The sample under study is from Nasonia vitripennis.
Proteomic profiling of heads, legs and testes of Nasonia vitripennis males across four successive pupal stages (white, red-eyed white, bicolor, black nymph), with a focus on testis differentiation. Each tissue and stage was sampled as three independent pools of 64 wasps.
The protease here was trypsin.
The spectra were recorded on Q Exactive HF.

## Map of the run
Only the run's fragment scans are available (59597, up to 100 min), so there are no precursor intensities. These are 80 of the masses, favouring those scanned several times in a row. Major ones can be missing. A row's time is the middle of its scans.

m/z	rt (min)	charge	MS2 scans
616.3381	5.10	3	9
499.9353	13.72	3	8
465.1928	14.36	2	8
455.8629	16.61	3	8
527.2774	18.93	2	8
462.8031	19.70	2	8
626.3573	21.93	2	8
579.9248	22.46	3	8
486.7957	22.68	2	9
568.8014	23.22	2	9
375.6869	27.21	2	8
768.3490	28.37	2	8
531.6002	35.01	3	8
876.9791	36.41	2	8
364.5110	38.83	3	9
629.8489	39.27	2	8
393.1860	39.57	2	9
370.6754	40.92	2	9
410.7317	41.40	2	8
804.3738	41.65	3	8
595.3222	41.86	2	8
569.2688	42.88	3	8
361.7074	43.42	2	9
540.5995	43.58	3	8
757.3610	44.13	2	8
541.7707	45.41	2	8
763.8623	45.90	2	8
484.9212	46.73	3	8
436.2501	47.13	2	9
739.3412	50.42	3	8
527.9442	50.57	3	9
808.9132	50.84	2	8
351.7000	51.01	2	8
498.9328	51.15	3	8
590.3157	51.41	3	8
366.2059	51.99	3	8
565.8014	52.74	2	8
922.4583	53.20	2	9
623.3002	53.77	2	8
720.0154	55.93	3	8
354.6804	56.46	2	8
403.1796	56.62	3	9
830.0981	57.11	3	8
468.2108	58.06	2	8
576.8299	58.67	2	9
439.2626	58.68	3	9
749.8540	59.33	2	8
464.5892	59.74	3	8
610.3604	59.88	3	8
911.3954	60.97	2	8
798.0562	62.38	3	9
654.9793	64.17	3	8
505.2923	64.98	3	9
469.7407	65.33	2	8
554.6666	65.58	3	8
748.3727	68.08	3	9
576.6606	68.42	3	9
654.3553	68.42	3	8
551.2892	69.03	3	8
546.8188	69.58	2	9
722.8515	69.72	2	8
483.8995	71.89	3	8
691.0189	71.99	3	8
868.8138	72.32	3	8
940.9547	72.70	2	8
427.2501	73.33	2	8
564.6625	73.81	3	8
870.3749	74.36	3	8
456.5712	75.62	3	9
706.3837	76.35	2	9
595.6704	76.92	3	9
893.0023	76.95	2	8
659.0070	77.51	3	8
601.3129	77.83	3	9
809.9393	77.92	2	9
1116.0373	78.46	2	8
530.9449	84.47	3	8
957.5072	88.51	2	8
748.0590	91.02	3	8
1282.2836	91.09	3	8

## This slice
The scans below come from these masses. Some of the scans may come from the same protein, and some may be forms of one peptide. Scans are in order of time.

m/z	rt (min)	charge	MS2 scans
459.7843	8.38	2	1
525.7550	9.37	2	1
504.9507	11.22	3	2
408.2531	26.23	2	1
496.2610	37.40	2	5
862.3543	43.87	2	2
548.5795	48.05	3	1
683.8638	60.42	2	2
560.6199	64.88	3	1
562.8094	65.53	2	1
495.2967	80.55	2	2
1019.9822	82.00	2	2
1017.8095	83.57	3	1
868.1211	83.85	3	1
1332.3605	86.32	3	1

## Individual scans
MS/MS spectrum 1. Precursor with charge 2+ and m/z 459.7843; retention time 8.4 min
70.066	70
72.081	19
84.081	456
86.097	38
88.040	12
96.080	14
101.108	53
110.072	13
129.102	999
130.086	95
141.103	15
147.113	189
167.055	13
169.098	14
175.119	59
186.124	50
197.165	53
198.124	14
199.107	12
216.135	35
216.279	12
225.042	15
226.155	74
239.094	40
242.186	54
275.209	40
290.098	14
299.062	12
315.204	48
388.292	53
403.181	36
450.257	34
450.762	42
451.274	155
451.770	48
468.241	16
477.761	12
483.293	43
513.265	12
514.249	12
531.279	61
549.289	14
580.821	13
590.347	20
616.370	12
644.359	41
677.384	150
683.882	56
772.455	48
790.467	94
Match: KLSSDLKK, 0.99
Source protein: Nucleoplasmin core domain-containing protein (A0A7M7T9X8)
Marked peaks: 84.081 K-NH3 immonium | 86.097 L/I immonium | 88.040 D immonium | 101.108 a(1)+ | 129.102 y(1)-H2O+ | 130.086 y(1)-NH3+ | 147.113 y(1)+ | 242.186 b(2)+ | 275.209 y(2)+ | 290.098 internal-SSD | 388.292 y(3)+ | 403.181 internal-LSSD | 451.274 p-NH3++ | 513.265 b(5)-H2O+ | 514.249 b(5)-NH3+ | 531.279 b(5)+ | 590.347 y(5)+ | 616.370 a(6)+ | 644.359 b(6)+ | 677.384 y(6)+ | 772.455 b(7)+ | 790.467 y(7)+

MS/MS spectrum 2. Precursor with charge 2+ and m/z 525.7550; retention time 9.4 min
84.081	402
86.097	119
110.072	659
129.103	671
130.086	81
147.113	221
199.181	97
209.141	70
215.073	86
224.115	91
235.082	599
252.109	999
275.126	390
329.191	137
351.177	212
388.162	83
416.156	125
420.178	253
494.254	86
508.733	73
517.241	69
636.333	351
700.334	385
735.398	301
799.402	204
Match: NHVAYTM[Oxidation]AK, 0.90
Source protein: Hydroxysteroid dehydrogenase-like protein 2 (100117097, A0A7M7G8R7)
Marked peaks: 84.081 K-NH3 immonium | 110.072 H immonium | 129.103 y(1)-H2O+ | 130.086 y(1)-NH3+ | 147.113 y(1)+ | 224.115 a(2)+ | 235.082 b(2)-NH3+ | 252.109 b(2)+ | 351.177 b(3)+ | 517.241 p-NH3++ | 636.333 y(6)-CH4SO+ | 700.334 y(6)+ | 799.402 y(7)+

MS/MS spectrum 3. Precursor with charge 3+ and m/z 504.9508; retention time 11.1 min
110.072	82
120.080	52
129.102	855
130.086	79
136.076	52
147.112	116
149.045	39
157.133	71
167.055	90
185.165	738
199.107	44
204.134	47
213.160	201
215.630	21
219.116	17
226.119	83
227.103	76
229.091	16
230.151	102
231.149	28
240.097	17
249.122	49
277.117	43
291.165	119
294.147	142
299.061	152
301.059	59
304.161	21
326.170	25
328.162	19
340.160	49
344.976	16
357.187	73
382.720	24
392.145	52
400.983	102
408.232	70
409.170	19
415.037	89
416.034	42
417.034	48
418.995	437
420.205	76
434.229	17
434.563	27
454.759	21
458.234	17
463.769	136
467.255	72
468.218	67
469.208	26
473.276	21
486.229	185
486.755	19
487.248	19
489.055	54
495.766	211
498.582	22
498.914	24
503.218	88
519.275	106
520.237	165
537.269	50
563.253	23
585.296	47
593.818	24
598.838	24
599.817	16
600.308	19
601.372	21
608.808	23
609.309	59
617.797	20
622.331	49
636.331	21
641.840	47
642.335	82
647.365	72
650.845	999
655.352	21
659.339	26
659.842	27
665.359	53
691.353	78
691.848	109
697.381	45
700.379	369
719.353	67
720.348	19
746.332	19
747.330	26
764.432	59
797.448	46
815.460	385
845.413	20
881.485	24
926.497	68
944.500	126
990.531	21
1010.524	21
Match: IVGGNKEPAKVESGK, 0.99
Source protein: Hydroxysteroid dehydrogenase-like protein 2 (100117097, A0A7M7G8R7)
Marked peaks: 129.102 y(1)-H2O+ | 130.086 y(1)-NH3+ | 147.112 y(1)+ | 185.165 a(2)+ | 199.107 internal-EP-CO | 204.134 y(2)+ | 213.160 b(2)+ | 227.103 internal-EP | 229.091 internal-GGN | 291.165 y(3)+ | 328.162 internal-VGGN | 357.187 internal-GGNK | 408.232 y(8)++ | 420.205 y(4)+ | 434.229 y(13)+++ | 467.255 y(14)+++ | 519.275 y(5)+ | 593.818 y(11)++ | 622.331 y(12)++ | 641.840 y(13)-H2O++ | 642.335 y(13)-NH3++ | 647.365 y(6)+ | 650.845 y(13)++ | 655.352 b(13)++ | 700.379 y(14)++ | 797.448 y(8)-H2O+ | 815.460 y(8)+ | 926.497 y(9)-H2O+ | 944.500 y(9)+

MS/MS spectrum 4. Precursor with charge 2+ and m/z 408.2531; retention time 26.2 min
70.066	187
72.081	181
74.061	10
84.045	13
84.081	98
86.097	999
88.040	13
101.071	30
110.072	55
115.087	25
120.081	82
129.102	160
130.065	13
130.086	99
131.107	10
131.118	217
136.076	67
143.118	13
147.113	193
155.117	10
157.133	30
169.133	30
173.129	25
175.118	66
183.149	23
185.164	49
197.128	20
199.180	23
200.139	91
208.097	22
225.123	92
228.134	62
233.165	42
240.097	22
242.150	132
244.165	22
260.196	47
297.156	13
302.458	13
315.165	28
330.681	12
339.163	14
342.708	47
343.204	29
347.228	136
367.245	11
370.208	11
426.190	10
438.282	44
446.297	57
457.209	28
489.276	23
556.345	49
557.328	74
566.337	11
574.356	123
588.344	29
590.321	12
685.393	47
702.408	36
Match: LQQVSIK, 0.99
Source protein: Phenoloxidase-activating factor 2 (100117080, A0A7M6UVZ4)
Marked peaks: 72.081 V immonium | 84.045 Q-NH3 immonium | 84.081 K-NH3 immonium | 86.097 L/I immonium | 101.071 Q immonium | 129.102 y(1)-H2O+ | 130.086 y(1)-NH3+ | 147.113 y(1)+ | 200.139 internal-QV-CO | 225.123 b(2)-NH3+ | 228.134 internal-QV | 242.150 b(2)+ | 260.196 y(2)+ | 297.156 internal-QVS-H2O | 315.165 internal-QVS | 342.708 y(6)-H2O++ | 347.228 y(3)+ | 370.208 b(3)+ | 446.297 y(4)+ | 556.345 y(5)-H2O+ | 557.328 y(5)-NH3+ | 574.356 y(5)+ | 685.393 y(6)-NH3+ | 702.408 y(6)+

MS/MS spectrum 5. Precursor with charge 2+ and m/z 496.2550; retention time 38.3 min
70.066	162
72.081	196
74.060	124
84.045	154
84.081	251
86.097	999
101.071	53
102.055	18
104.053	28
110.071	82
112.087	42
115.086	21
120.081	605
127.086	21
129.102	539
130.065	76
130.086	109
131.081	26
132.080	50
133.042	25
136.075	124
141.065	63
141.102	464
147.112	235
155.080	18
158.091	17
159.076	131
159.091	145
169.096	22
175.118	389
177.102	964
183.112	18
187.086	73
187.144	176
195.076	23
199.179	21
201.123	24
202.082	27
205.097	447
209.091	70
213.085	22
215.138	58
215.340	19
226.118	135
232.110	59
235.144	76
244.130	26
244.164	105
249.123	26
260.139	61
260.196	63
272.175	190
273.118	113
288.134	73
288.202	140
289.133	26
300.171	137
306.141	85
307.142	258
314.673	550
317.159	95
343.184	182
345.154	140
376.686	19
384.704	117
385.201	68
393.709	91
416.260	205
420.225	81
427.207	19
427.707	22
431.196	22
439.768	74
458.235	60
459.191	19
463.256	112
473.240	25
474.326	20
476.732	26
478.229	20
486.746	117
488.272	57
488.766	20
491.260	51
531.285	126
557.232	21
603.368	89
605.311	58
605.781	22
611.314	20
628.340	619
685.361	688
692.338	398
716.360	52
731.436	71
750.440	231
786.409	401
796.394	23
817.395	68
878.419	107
Match: IWSNAIC[Carbamidomethyl]K, 0.98
Source protein: Phenoloxidase-activating factor 2 (100117080, A0A7M6UVZ4)
Marked peaks: 84.081 K-NH3 immonium | 86.097 L/I immonium | 129.102 y(1)-H2O+ | 130.086 y(1)-NH3+ | 133.042 C(cam) immonium | 147.112 y(1)+ | 159.091 W immonium | 272.175 a(2)+ | 273.118 internal-SNA | 289.133 y(2)-H2O+ | 300.171 b(2)+ | 307.142 y(2)+ | 420.225 y(3)+ | 431.196 y(7)-NH3++ | 491.260 y(4)+ | 605.311 y(5)+ | 685.361 b(6)+ | 692.338 y(6)+ | 878.419 y(7)+
Further peaks fit a co-eluting peptide: GFTGPDQLR, charge 2, m/z 495.75; its peaks: 175.118 y(1)+ | 205.097 b(2)+ | 288.202 y(2)+ | 306.141 b(3)+ | 416.260 y(3)+ | 531.285 y(4)+ | 628.340 y(5)+ | 786.409 y(7)+

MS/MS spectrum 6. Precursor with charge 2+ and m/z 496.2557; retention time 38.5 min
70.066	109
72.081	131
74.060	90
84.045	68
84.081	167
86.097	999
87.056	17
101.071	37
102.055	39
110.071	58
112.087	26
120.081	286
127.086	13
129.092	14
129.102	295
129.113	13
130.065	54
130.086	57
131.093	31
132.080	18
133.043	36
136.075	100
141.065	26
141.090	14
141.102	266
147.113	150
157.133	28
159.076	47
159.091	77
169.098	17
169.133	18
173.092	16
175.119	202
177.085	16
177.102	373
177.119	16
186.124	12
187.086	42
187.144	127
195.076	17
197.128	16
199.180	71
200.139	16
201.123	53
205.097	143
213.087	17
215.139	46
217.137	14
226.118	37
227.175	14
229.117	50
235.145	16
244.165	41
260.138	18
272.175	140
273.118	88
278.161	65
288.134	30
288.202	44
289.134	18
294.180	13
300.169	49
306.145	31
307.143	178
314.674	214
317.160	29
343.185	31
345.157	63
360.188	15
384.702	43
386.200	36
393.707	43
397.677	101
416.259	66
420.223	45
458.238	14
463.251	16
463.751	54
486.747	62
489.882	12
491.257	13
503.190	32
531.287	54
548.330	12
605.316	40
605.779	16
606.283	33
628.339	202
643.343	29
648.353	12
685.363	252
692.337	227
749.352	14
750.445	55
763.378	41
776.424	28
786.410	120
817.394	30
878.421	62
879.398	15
Same precursor as scan 5 and at about the same time. Shared peaks include that scan's b(6)+, y(1)+, y(2)+, y(3)+, y(4)+, y(5)+, y(6)+ and y(7)+.
Match: IWSNAIC[Carbamidomethyl]K, 0.98
Source protein: Phenoloxidase-activating factor 2 (100117080, A0A7M6UVZ4)
Marked peaks: 84.081 K-NH3 immonium | 86.097 L/I immonium | 87.056 N immonium | 129.102 y(1)-H2O+ | 130.086 y(1)-NH3+ | 133.043 C(cam) immonium | 147.113 y(1)+ | 159.091 W immonium | 272.175 a(2)+ | 273.118 internal-SNA | 289.134 y(2)-H2O+ | 300.169 b(2)+ | 307.143 y(2)+ | 345.157 internal-AIC[Carbamidomethyl] | 386.200 internal-SNAI | 420.223 y(3)+ | 491.257 y(4)+ | 605.316 y(5)+ | 685.363 b(6)+ | 692.337 y(6)+ | 878.421 y(7)+
Further peaks fit a co-eluting peptide: GFTGPDQLR, charge 2, m/z 495.75; its peaks: 175.119 y(1)+ | 205.097 b(2)+ | 288.202 y(2)+ | 306.145 b(3)+ | 416.259 y(3)+ | 531.287 y(4)+ | 628.339 y(5)+ | 786.410 y(7)+

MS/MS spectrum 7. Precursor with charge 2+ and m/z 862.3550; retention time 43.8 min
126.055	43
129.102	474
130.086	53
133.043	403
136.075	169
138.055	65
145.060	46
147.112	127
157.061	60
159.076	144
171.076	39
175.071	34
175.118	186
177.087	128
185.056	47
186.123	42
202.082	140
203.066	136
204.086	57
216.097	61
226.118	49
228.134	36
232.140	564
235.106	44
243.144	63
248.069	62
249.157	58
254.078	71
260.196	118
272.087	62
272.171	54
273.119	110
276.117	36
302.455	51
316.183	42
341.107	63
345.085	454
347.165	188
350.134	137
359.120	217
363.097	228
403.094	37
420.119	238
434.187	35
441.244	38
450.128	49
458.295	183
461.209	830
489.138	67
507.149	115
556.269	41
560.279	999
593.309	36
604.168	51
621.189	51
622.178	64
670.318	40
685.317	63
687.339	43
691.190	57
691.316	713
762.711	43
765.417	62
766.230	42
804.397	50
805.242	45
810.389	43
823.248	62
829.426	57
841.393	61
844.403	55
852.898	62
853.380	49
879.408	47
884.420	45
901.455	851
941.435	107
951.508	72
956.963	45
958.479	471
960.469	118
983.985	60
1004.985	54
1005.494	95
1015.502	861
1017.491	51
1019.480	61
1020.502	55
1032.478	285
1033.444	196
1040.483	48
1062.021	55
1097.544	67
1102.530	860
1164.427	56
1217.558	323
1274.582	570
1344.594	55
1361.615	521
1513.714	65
Match: DSC[Carbamidomethyl]SGDSGGPLMVNDGR, 0.99
Source protein: Phenoloxidase-activating factor 2 (100117080, A0A7M6UVZ4)
Marked peaks: 133.043 C(cam) immonium | 145.060 internal-SG | 175.071 a(2)+ | 175.118 y(1)+ | 185.056 b(2)-H2O+ | 202.082 internal-SGG | 203.066 b(2)+ | 232.140 y(2)+ | 248.069 internal-SC[Carbamidomethyl] | 345.085 b(3)-H2O+ | 347.165 y(3)+ | 363.097 b(3)+ | 420.119 internal-C[Carbamidomethyl]SGD | 450.128 b(4)+ | 461.209 y(4)+ | 489.138 b(5)-H2O+ | 507.149 b(5)+ | 560.279 y(5)+ | 604.168 b(6)-H2O+ | 622.178 b(6)+ | 670.318 internal-PLMVND | 691.316 y(6)+ | 766.230 b(8)+ | 804.397 y(7)+ | 805.242 b(9)-H2O+ | 823.248 b(9)+ | 884.420 y(8)-NH3+ | 901.455 y(8)+ | 958.479 y(9)+ | 1015.502 y(10)+ | 1102.530 y(11)+ | 1164.427 b(12)+ | 1217.558 y(12)+ | 1274.582 y(13)+ | 1344.594 y(14)-NH3+ | 1361.615 y(14)+

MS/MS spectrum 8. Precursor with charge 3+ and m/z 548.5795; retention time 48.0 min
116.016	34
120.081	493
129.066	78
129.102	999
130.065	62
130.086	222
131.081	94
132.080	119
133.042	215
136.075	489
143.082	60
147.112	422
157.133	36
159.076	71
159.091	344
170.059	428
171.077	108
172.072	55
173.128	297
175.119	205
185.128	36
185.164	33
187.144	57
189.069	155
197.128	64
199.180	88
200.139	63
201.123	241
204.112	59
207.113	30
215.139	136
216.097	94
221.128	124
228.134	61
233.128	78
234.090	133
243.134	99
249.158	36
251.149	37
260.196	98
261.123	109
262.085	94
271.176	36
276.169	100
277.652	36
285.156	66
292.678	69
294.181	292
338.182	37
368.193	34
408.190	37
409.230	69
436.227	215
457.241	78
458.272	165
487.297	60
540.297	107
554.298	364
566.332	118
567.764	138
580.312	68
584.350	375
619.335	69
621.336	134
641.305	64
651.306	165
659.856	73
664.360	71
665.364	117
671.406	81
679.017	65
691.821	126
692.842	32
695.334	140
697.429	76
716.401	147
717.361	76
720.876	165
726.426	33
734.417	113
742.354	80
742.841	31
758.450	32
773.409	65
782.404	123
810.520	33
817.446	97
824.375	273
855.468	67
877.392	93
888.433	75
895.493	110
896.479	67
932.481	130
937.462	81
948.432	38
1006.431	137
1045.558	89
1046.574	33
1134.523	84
Match: C[Carbamidomethyl]TTFKEC[Carbamidomethyl]YPYFK, 0.99
Source protein: Phenoloxidase-activating factor 2 (100117080, A0A7M6UVZ4)
Marked peaks: 120.081 F immonium | 129.102 y(1)-H2O+ | 130.086 y(1)-NH3+ | 133.042 a(1)+ | 136.075 Y immonium | 147.112 y(1)+ | 234.090 a(2)+ | 262.085 b(2)+ | 276.169 y(2)-H2O+ | 277.652 y(4)++ | 294.181 y(2)+ | 408.190 internal-PYF | 457.241 y(3)+ | 554.298 y(4)+ | 567.764 y(8)++ | 641.305 y(9)++ | 691.821 y(10)++ | 717.361 y(5)+ | 742.354 y(11)++ | 877.392 y(6)+ | 1006.431 y(7)+ | 1134.523 y(8)+

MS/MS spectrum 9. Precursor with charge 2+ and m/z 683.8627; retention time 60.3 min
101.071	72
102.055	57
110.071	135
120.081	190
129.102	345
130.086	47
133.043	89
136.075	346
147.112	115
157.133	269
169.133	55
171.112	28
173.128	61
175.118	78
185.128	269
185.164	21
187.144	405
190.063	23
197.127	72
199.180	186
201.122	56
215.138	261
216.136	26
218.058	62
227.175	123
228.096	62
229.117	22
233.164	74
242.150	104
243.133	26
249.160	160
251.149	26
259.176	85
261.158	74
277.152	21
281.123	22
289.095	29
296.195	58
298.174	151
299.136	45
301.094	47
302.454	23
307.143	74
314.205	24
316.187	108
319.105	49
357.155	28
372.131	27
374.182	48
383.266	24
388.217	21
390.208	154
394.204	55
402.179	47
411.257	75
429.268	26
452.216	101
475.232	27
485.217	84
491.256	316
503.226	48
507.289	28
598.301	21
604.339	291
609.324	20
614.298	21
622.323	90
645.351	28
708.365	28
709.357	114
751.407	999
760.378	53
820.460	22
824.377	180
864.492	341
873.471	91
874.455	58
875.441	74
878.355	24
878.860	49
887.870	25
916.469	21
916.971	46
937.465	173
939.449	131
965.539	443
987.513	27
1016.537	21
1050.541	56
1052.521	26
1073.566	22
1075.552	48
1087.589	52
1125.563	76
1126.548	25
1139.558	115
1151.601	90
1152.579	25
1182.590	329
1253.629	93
Match: LAGC[Carbamidomethyl]TIFITGASR, 0.99
Source protein: Hydroxysteroid dehydrogenase-like protein 2 (100117097, A0A7M7G8R7)
Marked peaks: 120.081 F immonium | 133.043 C(cam) immonium | 157.133 a(2)+ | 175.118 y(1)+ | 185.128 b(2)+ | 190.063 internal-GC[Carbamidomethyl]-CO | 218.058 internal-GC[Carbamidomethyl] | 233.164 internal-IF-CO | 242.150 b(3)+ | 261.158 internal-IF | 289.095 internal-AGC[Carbamidomethyl] | 301.094 internal-GC[Carbamidomethyl]T-H2O | 319.105 internal-GC[Carbamidomethyl]T | 374.182 a(4)+ | 390.208 y(4)+ | 402.179 b(4)+ | 475.232 a(5)+ | 485.217 b(5)-H2O+ | 491.256 y(5)+ | 503.226 b(5)+ | 598.301 b(6)-H2O+ | 604.339 y(6)+ | 751.407 y(7)+ | 864.492 y(8)+ | 965.539 y(9)+ | 1125.563 y(10)+ | 1182.590 y(11)+ | 1253.629 y(12)+
Further peaks fit a co-eluting peptide: TLTIIDSGIGM[Oxidation]TK, charge 2, m/z 683.37; its peaks: 147.112 y(1)+ | 215.138 b(2)+ | 316.187 b(3)+ | 429.268 b(4)+ | 452.216 y(4)+ | 622.323 y(6)+ | 709.357 y(7)+ | 824.377 y(8)+ | 937.465 y(9)+ | 1050.541 y(10)+ | 1151.601 y(11)+

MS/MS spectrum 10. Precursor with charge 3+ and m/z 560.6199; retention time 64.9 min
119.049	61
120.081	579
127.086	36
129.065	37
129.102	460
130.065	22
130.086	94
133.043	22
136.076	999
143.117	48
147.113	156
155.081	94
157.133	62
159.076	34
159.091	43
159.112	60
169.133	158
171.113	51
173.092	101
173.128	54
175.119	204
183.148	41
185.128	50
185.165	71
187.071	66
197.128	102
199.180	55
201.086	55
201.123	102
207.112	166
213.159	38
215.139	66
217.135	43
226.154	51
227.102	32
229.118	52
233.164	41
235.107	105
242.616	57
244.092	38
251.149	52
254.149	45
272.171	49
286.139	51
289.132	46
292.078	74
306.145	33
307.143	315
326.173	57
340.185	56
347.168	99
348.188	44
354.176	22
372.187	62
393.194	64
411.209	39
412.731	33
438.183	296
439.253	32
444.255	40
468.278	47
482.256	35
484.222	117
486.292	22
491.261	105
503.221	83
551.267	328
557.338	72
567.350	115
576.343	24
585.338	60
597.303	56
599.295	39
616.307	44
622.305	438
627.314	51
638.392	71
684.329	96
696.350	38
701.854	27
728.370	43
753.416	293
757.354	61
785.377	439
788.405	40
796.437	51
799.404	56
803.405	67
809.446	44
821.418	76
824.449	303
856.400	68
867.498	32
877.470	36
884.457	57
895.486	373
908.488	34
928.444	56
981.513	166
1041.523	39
Match: KPEIVADAAYAIMC[Carbamidomethyl]K, 0.99
Source protein: Hydroxysteroid dehydrogenase-like protein 2 (100117097, A0A7M7G8R7)
Marked peaks: 129.102 y(1)-H2O+ | 130.086 y(1)-NH3+ | 133.043 C(cam) immonium | 136.076 Y immonium | 143.117 internal-VA-CO | 147.113 y(1)+ | 157.133 internal-AI-CO | 159.076 internal-AD-CO | 171.113 internal-VA | 185.128 internal-AI | 185.165 internal-IV-CO | 187.071 internal-AD | 207.112 internal-AY-CO | 213.159 internal-IV | 226.154 b(2)+ | 227.102 internal-PE | 235.107 internal-AY | 286.139 internal-VAD | 289.132 y(2)-H2O+ | 292.078 internal-MC[Carbamidomethyl] | 306.145 internal-AAY | 307.143 y(2)+ | 340.185 internal-PEI | 393.194 y(6)++ | 412.731 b(8)++ | 438.183 y(3)+ | 439.253 internal-PEIV | 468.278 b(4)+ | 551.267 y(4)+ | 567.350 b(5)+ | 622.305 y(5)+ | 638.392 b(6)+ | 753.416 b(7)+ | 785.377 y(6)+ | 824.449 b(8)+ | 856.400 y(7)+ | 867.498 a(9)+ | 877.470 b(9)-H2O+ | 895.486 b(9)+ | 1041.523 b(10)-NH3+

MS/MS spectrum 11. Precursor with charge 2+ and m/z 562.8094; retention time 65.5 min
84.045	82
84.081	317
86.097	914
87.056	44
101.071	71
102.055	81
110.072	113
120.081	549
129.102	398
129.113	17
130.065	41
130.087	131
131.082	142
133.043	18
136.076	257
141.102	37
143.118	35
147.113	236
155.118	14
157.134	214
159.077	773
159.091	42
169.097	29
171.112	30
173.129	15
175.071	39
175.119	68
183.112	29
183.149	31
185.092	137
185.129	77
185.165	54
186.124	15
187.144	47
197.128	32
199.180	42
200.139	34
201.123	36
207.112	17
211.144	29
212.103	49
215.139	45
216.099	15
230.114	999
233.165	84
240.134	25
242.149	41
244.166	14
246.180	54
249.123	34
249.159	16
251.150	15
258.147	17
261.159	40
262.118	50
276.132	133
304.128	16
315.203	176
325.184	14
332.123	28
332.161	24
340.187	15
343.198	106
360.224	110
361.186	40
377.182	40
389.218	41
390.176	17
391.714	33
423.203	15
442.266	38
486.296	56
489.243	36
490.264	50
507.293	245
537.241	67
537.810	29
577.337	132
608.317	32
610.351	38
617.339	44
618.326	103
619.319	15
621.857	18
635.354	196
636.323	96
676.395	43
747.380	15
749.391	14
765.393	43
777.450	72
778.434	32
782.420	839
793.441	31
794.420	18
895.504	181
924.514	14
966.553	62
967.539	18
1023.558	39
Match: TGAIFQFNVK, 0.99
Source protein: Hydroxysteroid dehydrogenase-like protein 2 (100117097, A0A7M7G8R7)
Marked peaks: 84.045 Q-NH3 immonium | 84.081 K-NH3 immonium | 86.097 L/I immonium | 87.056 N immonium | 101.071 Q immonium | 120.081 F immonium | 129.102 y(1)-H2O+ | 130.087 y(1)-NH3+ | 131.082 a(2)+ | 147.113 y(1)+ | 157.134 internal-AI-CO | 159.077 b(2)+ | 185.129 internal-AI | 212.103 b(3)-H2O+ | 230.114 b(3)+ | 233.165 internal-IF-CO | 242.149 internal-GAI | 246.180 y(2)+ | 261.159 internal-IF | 262.118 internal-FN | 276.132 internal-FQ | 315.203 a(4)+ | 325.184 b(4)-H2O+ | 343.198 b(4)+ | 360.224 y(3)+ | 361.186 internal-FNV | 389.218 internal-IFQ | 390.176 internal-QFN | 391.714 y(6)++ | 423.203 internal-FQF | 489.243 internal-QFNV | 490.264 b(5)+ | 507.293 y(4)+ | 618.326 b(6)+ | 635.354 y(5)+ | 747.380 b(7)-H2O+ | 765.393 b(7)+ | 782.420 y(6)+ | 895.504 y(7)+ | 1023.558 y(9)+

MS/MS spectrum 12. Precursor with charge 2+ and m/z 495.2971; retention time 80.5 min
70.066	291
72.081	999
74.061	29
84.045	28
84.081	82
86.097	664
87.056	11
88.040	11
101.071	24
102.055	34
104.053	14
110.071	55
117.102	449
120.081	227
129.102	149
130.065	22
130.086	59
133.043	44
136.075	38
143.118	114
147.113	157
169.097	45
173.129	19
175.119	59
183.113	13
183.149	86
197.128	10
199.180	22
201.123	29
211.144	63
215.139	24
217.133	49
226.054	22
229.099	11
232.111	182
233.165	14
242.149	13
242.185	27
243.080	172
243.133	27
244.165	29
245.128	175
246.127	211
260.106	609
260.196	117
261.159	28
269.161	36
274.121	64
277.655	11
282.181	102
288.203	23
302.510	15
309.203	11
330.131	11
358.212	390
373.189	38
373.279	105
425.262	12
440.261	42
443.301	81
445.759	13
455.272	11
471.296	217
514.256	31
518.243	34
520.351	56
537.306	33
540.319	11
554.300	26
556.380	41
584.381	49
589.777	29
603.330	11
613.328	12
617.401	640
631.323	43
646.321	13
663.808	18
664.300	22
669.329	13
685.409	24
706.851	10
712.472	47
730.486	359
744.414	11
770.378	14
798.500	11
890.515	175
Match: VC[Carbamidomethyl]LPFLLK, 0.99
Source protein: Hydroxysteroid dehydrogenase-like protein 2 (100117097, A0A7M7G8R7)
Marked peaks: 70.066 P immonium | 72.081 V immonium | 84.081 K-NH3 immonium | 86.097 L/I immonium | 120.081 F immonium | 129.102 y(1)-H2O+ | 130.086 y(1)-NH3+ | 133.043 C(cam) immonium | 147.113 y(1)+ | 183.149 internal-LP-CO | 211.144 internal-LP | 217.133 internal-PF-CO | 232.111 a(2)+ | 233.165 internal-FL-CO | 242.185 y(2)-H2O+ | 245.128 internal-PF | 246.127 internal-C[Carbamidomethyl]L-CO | 260.106 b(2)+ | 260.196 y(2)+ | 261.159 internal-FL | 274.121 internal-C[Carbamidomethyl]L | 309.203 y(5)++ | 358.212 internal-LPF | 373.189 b(3)+ | 373.279 y(3)+ | 445.759 y(7)++ | 471.296 internal-LPFL | 518.243 internal-C[Carbamidomethyl]LPF | 520.351 y(4)+ | 617.401 y(5)+ | 730.486 y(6)+ | 890.515 y(7)+

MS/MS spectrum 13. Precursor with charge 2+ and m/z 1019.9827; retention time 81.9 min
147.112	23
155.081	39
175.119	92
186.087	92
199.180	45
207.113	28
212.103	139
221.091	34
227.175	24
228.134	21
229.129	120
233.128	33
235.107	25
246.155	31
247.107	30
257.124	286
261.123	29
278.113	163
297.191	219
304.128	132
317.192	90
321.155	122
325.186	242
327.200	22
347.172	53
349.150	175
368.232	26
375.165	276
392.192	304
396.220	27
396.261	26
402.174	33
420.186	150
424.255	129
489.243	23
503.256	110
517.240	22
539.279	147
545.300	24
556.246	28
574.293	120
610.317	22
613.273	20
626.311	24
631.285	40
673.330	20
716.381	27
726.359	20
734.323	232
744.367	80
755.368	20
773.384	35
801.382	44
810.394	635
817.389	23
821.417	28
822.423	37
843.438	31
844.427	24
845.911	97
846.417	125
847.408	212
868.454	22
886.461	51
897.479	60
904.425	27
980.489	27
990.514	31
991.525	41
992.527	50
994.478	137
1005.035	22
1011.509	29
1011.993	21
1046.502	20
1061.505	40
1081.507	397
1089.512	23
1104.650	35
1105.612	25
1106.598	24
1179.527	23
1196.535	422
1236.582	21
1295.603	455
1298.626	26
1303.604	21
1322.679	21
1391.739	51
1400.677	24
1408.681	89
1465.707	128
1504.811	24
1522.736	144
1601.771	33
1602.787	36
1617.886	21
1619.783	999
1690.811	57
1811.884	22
Match: YGGAAPGGIVDSFLC[Carbamidomethyl]AGEAAR, 0.99
Source protein: Phenoloxidase-activating factor 2 (100117080, A0A7M6UVZ4)
Marked peaks: 155.081 internal-PG | 175.119 y(1)+ | 186.087 internal-GGA | 207.113 internal-SF-CO | 212.103 internal-PGG | 221.091 b(2)+ | 228.134 internal-GGI | 229.129 y(2)-NH3+ | 235.107 internal-SF | 246.155 y(2)+ | 257.124 internal-GGAA | 278.113 b(3)+ | 317.192 y(3)+ | 321.155 a(4)+ | 325.186 internal-PGGI | 327.200 internal-GGIV | 349.150 b(4)+ | 392.192 a(5)+ | 402.174 b(5)-H2O+ | 420.186 b(5)+ | 424.255 internal-PGGIV | 489.243 a(6)+ | 503.256 y(5)+ | 517.240 b(6)+ | 539.279 internal-PGGIVD | 556.246 b(7)-H2O+ | 574.293 y(6)+ | 613.273 b(8)-H2O+ | 631.285 b(8)+ | 726.359 b(9)-H2O+ | 734.323 y(7)+ | 744.367 b(9)+ | 801.382 y(16)-H2O++ | 810.394 y(16)++ | 843.438 b(10)+ | 845.911 y(17)++ | 846.417 y(17)++ isotope | 847.408 y(8)+ | 994.478 y(9)+ | 1081.507 y(10)+ | 1196.535 y(11)+ | 1295.603 y(12)+ | 1408.681 y(13)+ | 1522.736 y(15)+ | 1601.771 y(16)-H2O+ | 1602.787 y(16)-H2O+ isotope | 1619.783 y(16)+ | 1690.811 y(17)+

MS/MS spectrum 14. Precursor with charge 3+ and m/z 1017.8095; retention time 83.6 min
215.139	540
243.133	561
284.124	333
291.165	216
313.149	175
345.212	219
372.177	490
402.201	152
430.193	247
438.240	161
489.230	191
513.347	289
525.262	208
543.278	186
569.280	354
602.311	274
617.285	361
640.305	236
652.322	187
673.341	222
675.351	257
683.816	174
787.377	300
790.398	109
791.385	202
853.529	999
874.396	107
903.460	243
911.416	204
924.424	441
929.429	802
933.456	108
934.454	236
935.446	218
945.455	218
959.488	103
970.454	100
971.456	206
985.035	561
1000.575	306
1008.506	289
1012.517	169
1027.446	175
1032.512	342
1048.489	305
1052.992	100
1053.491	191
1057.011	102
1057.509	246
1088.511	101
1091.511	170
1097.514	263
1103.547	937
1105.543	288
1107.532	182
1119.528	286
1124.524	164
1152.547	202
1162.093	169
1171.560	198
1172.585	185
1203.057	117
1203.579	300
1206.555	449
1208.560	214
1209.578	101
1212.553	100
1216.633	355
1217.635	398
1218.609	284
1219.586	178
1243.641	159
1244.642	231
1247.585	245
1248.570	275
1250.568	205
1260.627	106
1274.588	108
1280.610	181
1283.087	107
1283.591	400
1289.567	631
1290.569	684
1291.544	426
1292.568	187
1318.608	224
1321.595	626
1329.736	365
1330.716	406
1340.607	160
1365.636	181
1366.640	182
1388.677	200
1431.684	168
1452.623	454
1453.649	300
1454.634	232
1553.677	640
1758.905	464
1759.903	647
Match: GSTGKGEPSQPADATLTMDSANFFAMFSGK via the M+1 peak, 0.99
Source protein: Hydroxysteroid dehydrogenase-like protein 2 (100117097, A0A7M7G8R7)
Marked peaks: 284.124 internal-GEP | 291.165 y(3)+ | 313.149 internal-PSQ | 438.240 y(4)+ | 569.280 y(5)+ | 617.285 b(7)+ | 640.305 y(6)+ | 683.816 b(15)-H2O++ | 787.377 y(7)+ | 791.385 b(17)-NH3++ | 911.416 b(10)-H2O+ | 929.429 b(10)+ | 934.454 y(8)+ | 1048.489 y(9)+ | 1052.992 y(20)-NH3++ | 1053.491 y(20)-NH3++ isotope | 1097.514 b(12)+ | 1119.528 y(10)+ | 1206.555 y(11)+ | 1208.560 y(23)-H2O++ | 1212.553 b(13)+ | 1283.591 b(14)+ | 1321.595 y(12)+ | 1365.636 y(26)-H2O++ | 1366.640 b(15)-H2O+ | 1452.623 y(13)+ | 1453.649 y(28)++ | 1553.677 y(14)+

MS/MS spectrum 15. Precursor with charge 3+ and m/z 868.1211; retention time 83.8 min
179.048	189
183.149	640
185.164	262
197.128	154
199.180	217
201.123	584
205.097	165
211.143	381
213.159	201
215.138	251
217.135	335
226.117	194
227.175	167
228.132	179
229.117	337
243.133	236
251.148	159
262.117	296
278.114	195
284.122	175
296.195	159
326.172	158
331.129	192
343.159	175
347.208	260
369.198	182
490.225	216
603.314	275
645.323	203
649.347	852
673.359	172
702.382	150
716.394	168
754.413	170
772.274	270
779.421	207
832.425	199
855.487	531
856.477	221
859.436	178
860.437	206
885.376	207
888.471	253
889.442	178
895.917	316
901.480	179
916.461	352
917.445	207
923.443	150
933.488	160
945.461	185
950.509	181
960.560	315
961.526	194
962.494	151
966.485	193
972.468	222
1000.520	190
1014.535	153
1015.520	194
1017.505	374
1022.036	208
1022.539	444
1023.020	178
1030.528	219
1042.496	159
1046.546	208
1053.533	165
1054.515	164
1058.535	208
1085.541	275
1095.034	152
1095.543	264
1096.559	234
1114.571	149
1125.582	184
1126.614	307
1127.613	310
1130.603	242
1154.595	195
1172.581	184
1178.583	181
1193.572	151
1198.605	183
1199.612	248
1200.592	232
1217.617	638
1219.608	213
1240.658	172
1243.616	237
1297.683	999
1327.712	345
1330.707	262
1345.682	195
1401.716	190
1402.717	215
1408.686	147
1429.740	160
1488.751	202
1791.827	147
Match: FGGIDILVNNASAISLTGTLHTEMK, 0.99
Source protein: Hydroxysteroid dehydrogenase-like protein 2 (100117097, A0A7M7G8R7)
Marked peaks: 205.097 b(2)+ | 228.132 internal-GGI | 262.117 b(3)+ | 343.159 internal-GGID | 490.225 b(5)+ | 603.314 b(6)+ | 716.394 b(7)+ | 859.436 y(7)+ | 916.461 y(8)+ | 1000.520 y(19)++ | 1017.505 y(9)+ | 1096.559 b(11)-H2O+ | 1114.571 b(11)+ | 1130.603 y(10)+ | 1154.595 b(23)-NH3++ | 1199.612 y(23)++ | 1200.592 y(11)-NH3+ | 1217.617 y(11)+ | 1219.608 b(24)-H2O++ | 1330.707 y(12)+ | 1401.716 y(13)+ | 1402.717 y(13)+ isotope | 1488.751 y(14)+

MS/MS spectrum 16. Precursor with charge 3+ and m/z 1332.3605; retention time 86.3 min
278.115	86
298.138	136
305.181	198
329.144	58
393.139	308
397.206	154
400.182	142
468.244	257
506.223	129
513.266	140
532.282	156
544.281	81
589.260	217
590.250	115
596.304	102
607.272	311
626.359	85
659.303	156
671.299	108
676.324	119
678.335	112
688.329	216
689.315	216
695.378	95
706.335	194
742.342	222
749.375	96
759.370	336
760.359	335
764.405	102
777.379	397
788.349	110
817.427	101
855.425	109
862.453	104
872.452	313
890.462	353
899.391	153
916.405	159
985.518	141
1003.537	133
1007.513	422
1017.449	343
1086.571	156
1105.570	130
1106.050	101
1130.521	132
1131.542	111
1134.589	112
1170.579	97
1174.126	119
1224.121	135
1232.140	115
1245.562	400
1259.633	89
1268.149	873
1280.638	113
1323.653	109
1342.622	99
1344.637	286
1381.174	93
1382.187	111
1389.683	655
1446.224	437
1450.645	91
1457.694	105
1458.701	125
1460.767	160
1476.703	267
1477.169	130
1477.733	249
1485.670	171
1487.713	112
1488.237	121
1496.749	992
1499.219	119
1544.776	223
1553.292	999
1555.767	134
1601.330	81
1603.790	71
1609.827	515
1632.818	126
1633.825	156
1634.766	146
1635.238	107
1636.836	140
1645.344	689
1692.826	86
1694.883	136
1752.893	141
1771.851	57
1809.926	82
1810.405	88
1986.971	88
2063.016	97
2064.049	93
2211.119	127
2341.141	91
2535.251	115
Match: TLYNDVAILTLNEPVEFSETIRPVC[Carbamidomethyl]LPSGANLYTGK, 0.90
Source protein: Phenoloxidase-activating factor 2 (100117080, A0A7M6UVZ4)
Marked peaks: 278.115 internal-YN | 305.181 y(3)+ | 329.144 internal-NDV | 393.139 internal-YND | 400.182 internal-NDVA | 468.244 y(4)+ | 506.223 internal-LYND | 589.260 b(5)-H2O+ | 590.250 b(5)-NH3+ | 607.272 b(5)+ | 678.335 y(6)-NH3+ | 688.329 b(6)-H2O+ | 689.315 b(6)-NH3+ | 695.378 y(6)+ | 706.335 b(6)+ | 749.375 y(7)-NH3+ | 759.370 b(7)-H2O+ | 760.359 b(7)-NH3+ | 777.379 b(7)+ | 872.452 b(8)-H2O+ | 890.462 b(8)+ | 985.518 b(9)-H2O+ | 1003.537 b(9)+ | 1007.513 y(10)+ | 1086.571 b(10)-H2O+ | 1105.570 y(20)++ | 1259.633 y(23)-NH3++ | 1268.149 y(23)++ | 1280.638 y(12)+ | 1323.653 y(24)-H2O++ | 1381.174 y(25)-NH3++ | 1389.683 y(25)++ | 1446.224 y(26)++ | 1460.767 b(13)+ | 1488.237 y(27)-NH3++ | 1496.749 y(27)++ | 1544.776 y(28)-NH3++ | 1553.292 y(28)++ | 1601.330 y(29)-NH3++ | 1609.827 y(29)++ | 1636.836 y(30)-NH3++ | 1645.344 y(30)++ | 1694.883 y(31)++ | 2535.251 y(23)+

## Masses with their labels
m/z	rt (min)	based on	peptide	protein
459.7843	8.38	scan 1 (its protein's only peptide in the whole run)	KLSSDLKK	Nucleoplasmin core domain-containing protein (A0A7M7T9X8) (rests on one peptide)
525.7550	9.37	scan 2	NHVAYTM[Oxidation]AK	Hydroxysteroid dehydrogenase-like protein 2 (A0A7M7G8R7)
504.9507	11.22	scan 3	IVGGNKEPAKVESGK	Hydroxysteroid dehydrogenase-like protein 2 (A0A7M7G8R7)
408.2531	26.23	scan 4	LQQVSIK	Phenoloxidase-activating factor 2 (A0A7M6UVZ4)
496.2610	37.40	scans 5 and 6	IWSNAIC[Carbamidomethyl]K	Phenoloxidase-activating factor 2 (A0A7M6UVZ4)
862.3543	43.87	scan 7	DSC[Carbamidomethyl]SGDSGGPLMVNDGR	Phenoloxidase-activating factor 2 (A0A7M6UVZ4)
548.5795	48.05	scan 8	C[Carbamidomethyl]TTFKEC[Carbamidomethyl]YPYFK	Phenoloxidase-activating factor 2 (A0A7M6UVZ4)
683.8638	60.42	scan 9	LAGC[Carbamidomethyl]TIFITGASR	Hydroxysteroid dehydrogenase-like protein 2 (A0A7M7G8R7)
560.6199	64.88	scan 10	KPEIVADAAYAIMC[Carbamidomethyl]K	Hydroxysteroid dehydrogenase-like protein 2 (A0A7M7G8R7)
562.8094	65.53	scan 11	TGAIFQFNVK	Hydroxysteroid dehydrogenase-like protein 2 (A0A7M7G8R7)
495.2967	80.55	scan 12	VC[Carbamidomethyl]LPFLLK	Hydroxysteroid dehydrogenase-like protein 2 (A0A7M7G8R7)
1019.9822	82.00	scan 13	YGGAAPGGIVDSFLC[Carbamidomethyl]AGEAAR	Phenoloxidase-activating factor 2 (A0A7M6UVZ4)
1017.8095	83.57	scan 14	GSTGKGEPSQPADATLTMDSANFFAMFSGK via the M+1 peak	Hydroxysteroid dehydrogenase-like protein 2 (A0A7M7G8R7)
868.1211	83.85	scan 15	FGGIDILVNNASAISLTGTLHTEMK	Hydroxysteroid dehydrogenase-like protein 2 (A0A7M7G8R7)
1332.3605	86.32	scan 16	TLYNDVAILTLNEPVEFSETIRPVC[Carbamidomethyl]LPSGANLYTGK	Phenoloxidase-activating factor 2 (A0A7M6UVZ4)

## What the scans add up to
- Scans 2, 3, 9, 10, 11, 12, 14 and 15: 8 peptides of Hydroxysteroid dehydrogenase-like protein 2 (100117097, A0A7M7G8R7). These scans cover residues 7-19, 91-115, 134-141, 163-171, 220-234, 286-300, 320-329 and 345-374 of its 409 residues.
- Scans 4, 5, 6, 7, 8, 13 and 16: 6 peptides of Phenoloxidase-activating factor 2 (100117080, A0A7M6UVZ4). These scans cover residues 74-85, 342-377, 397-411 and 414-451 of its 488 residues.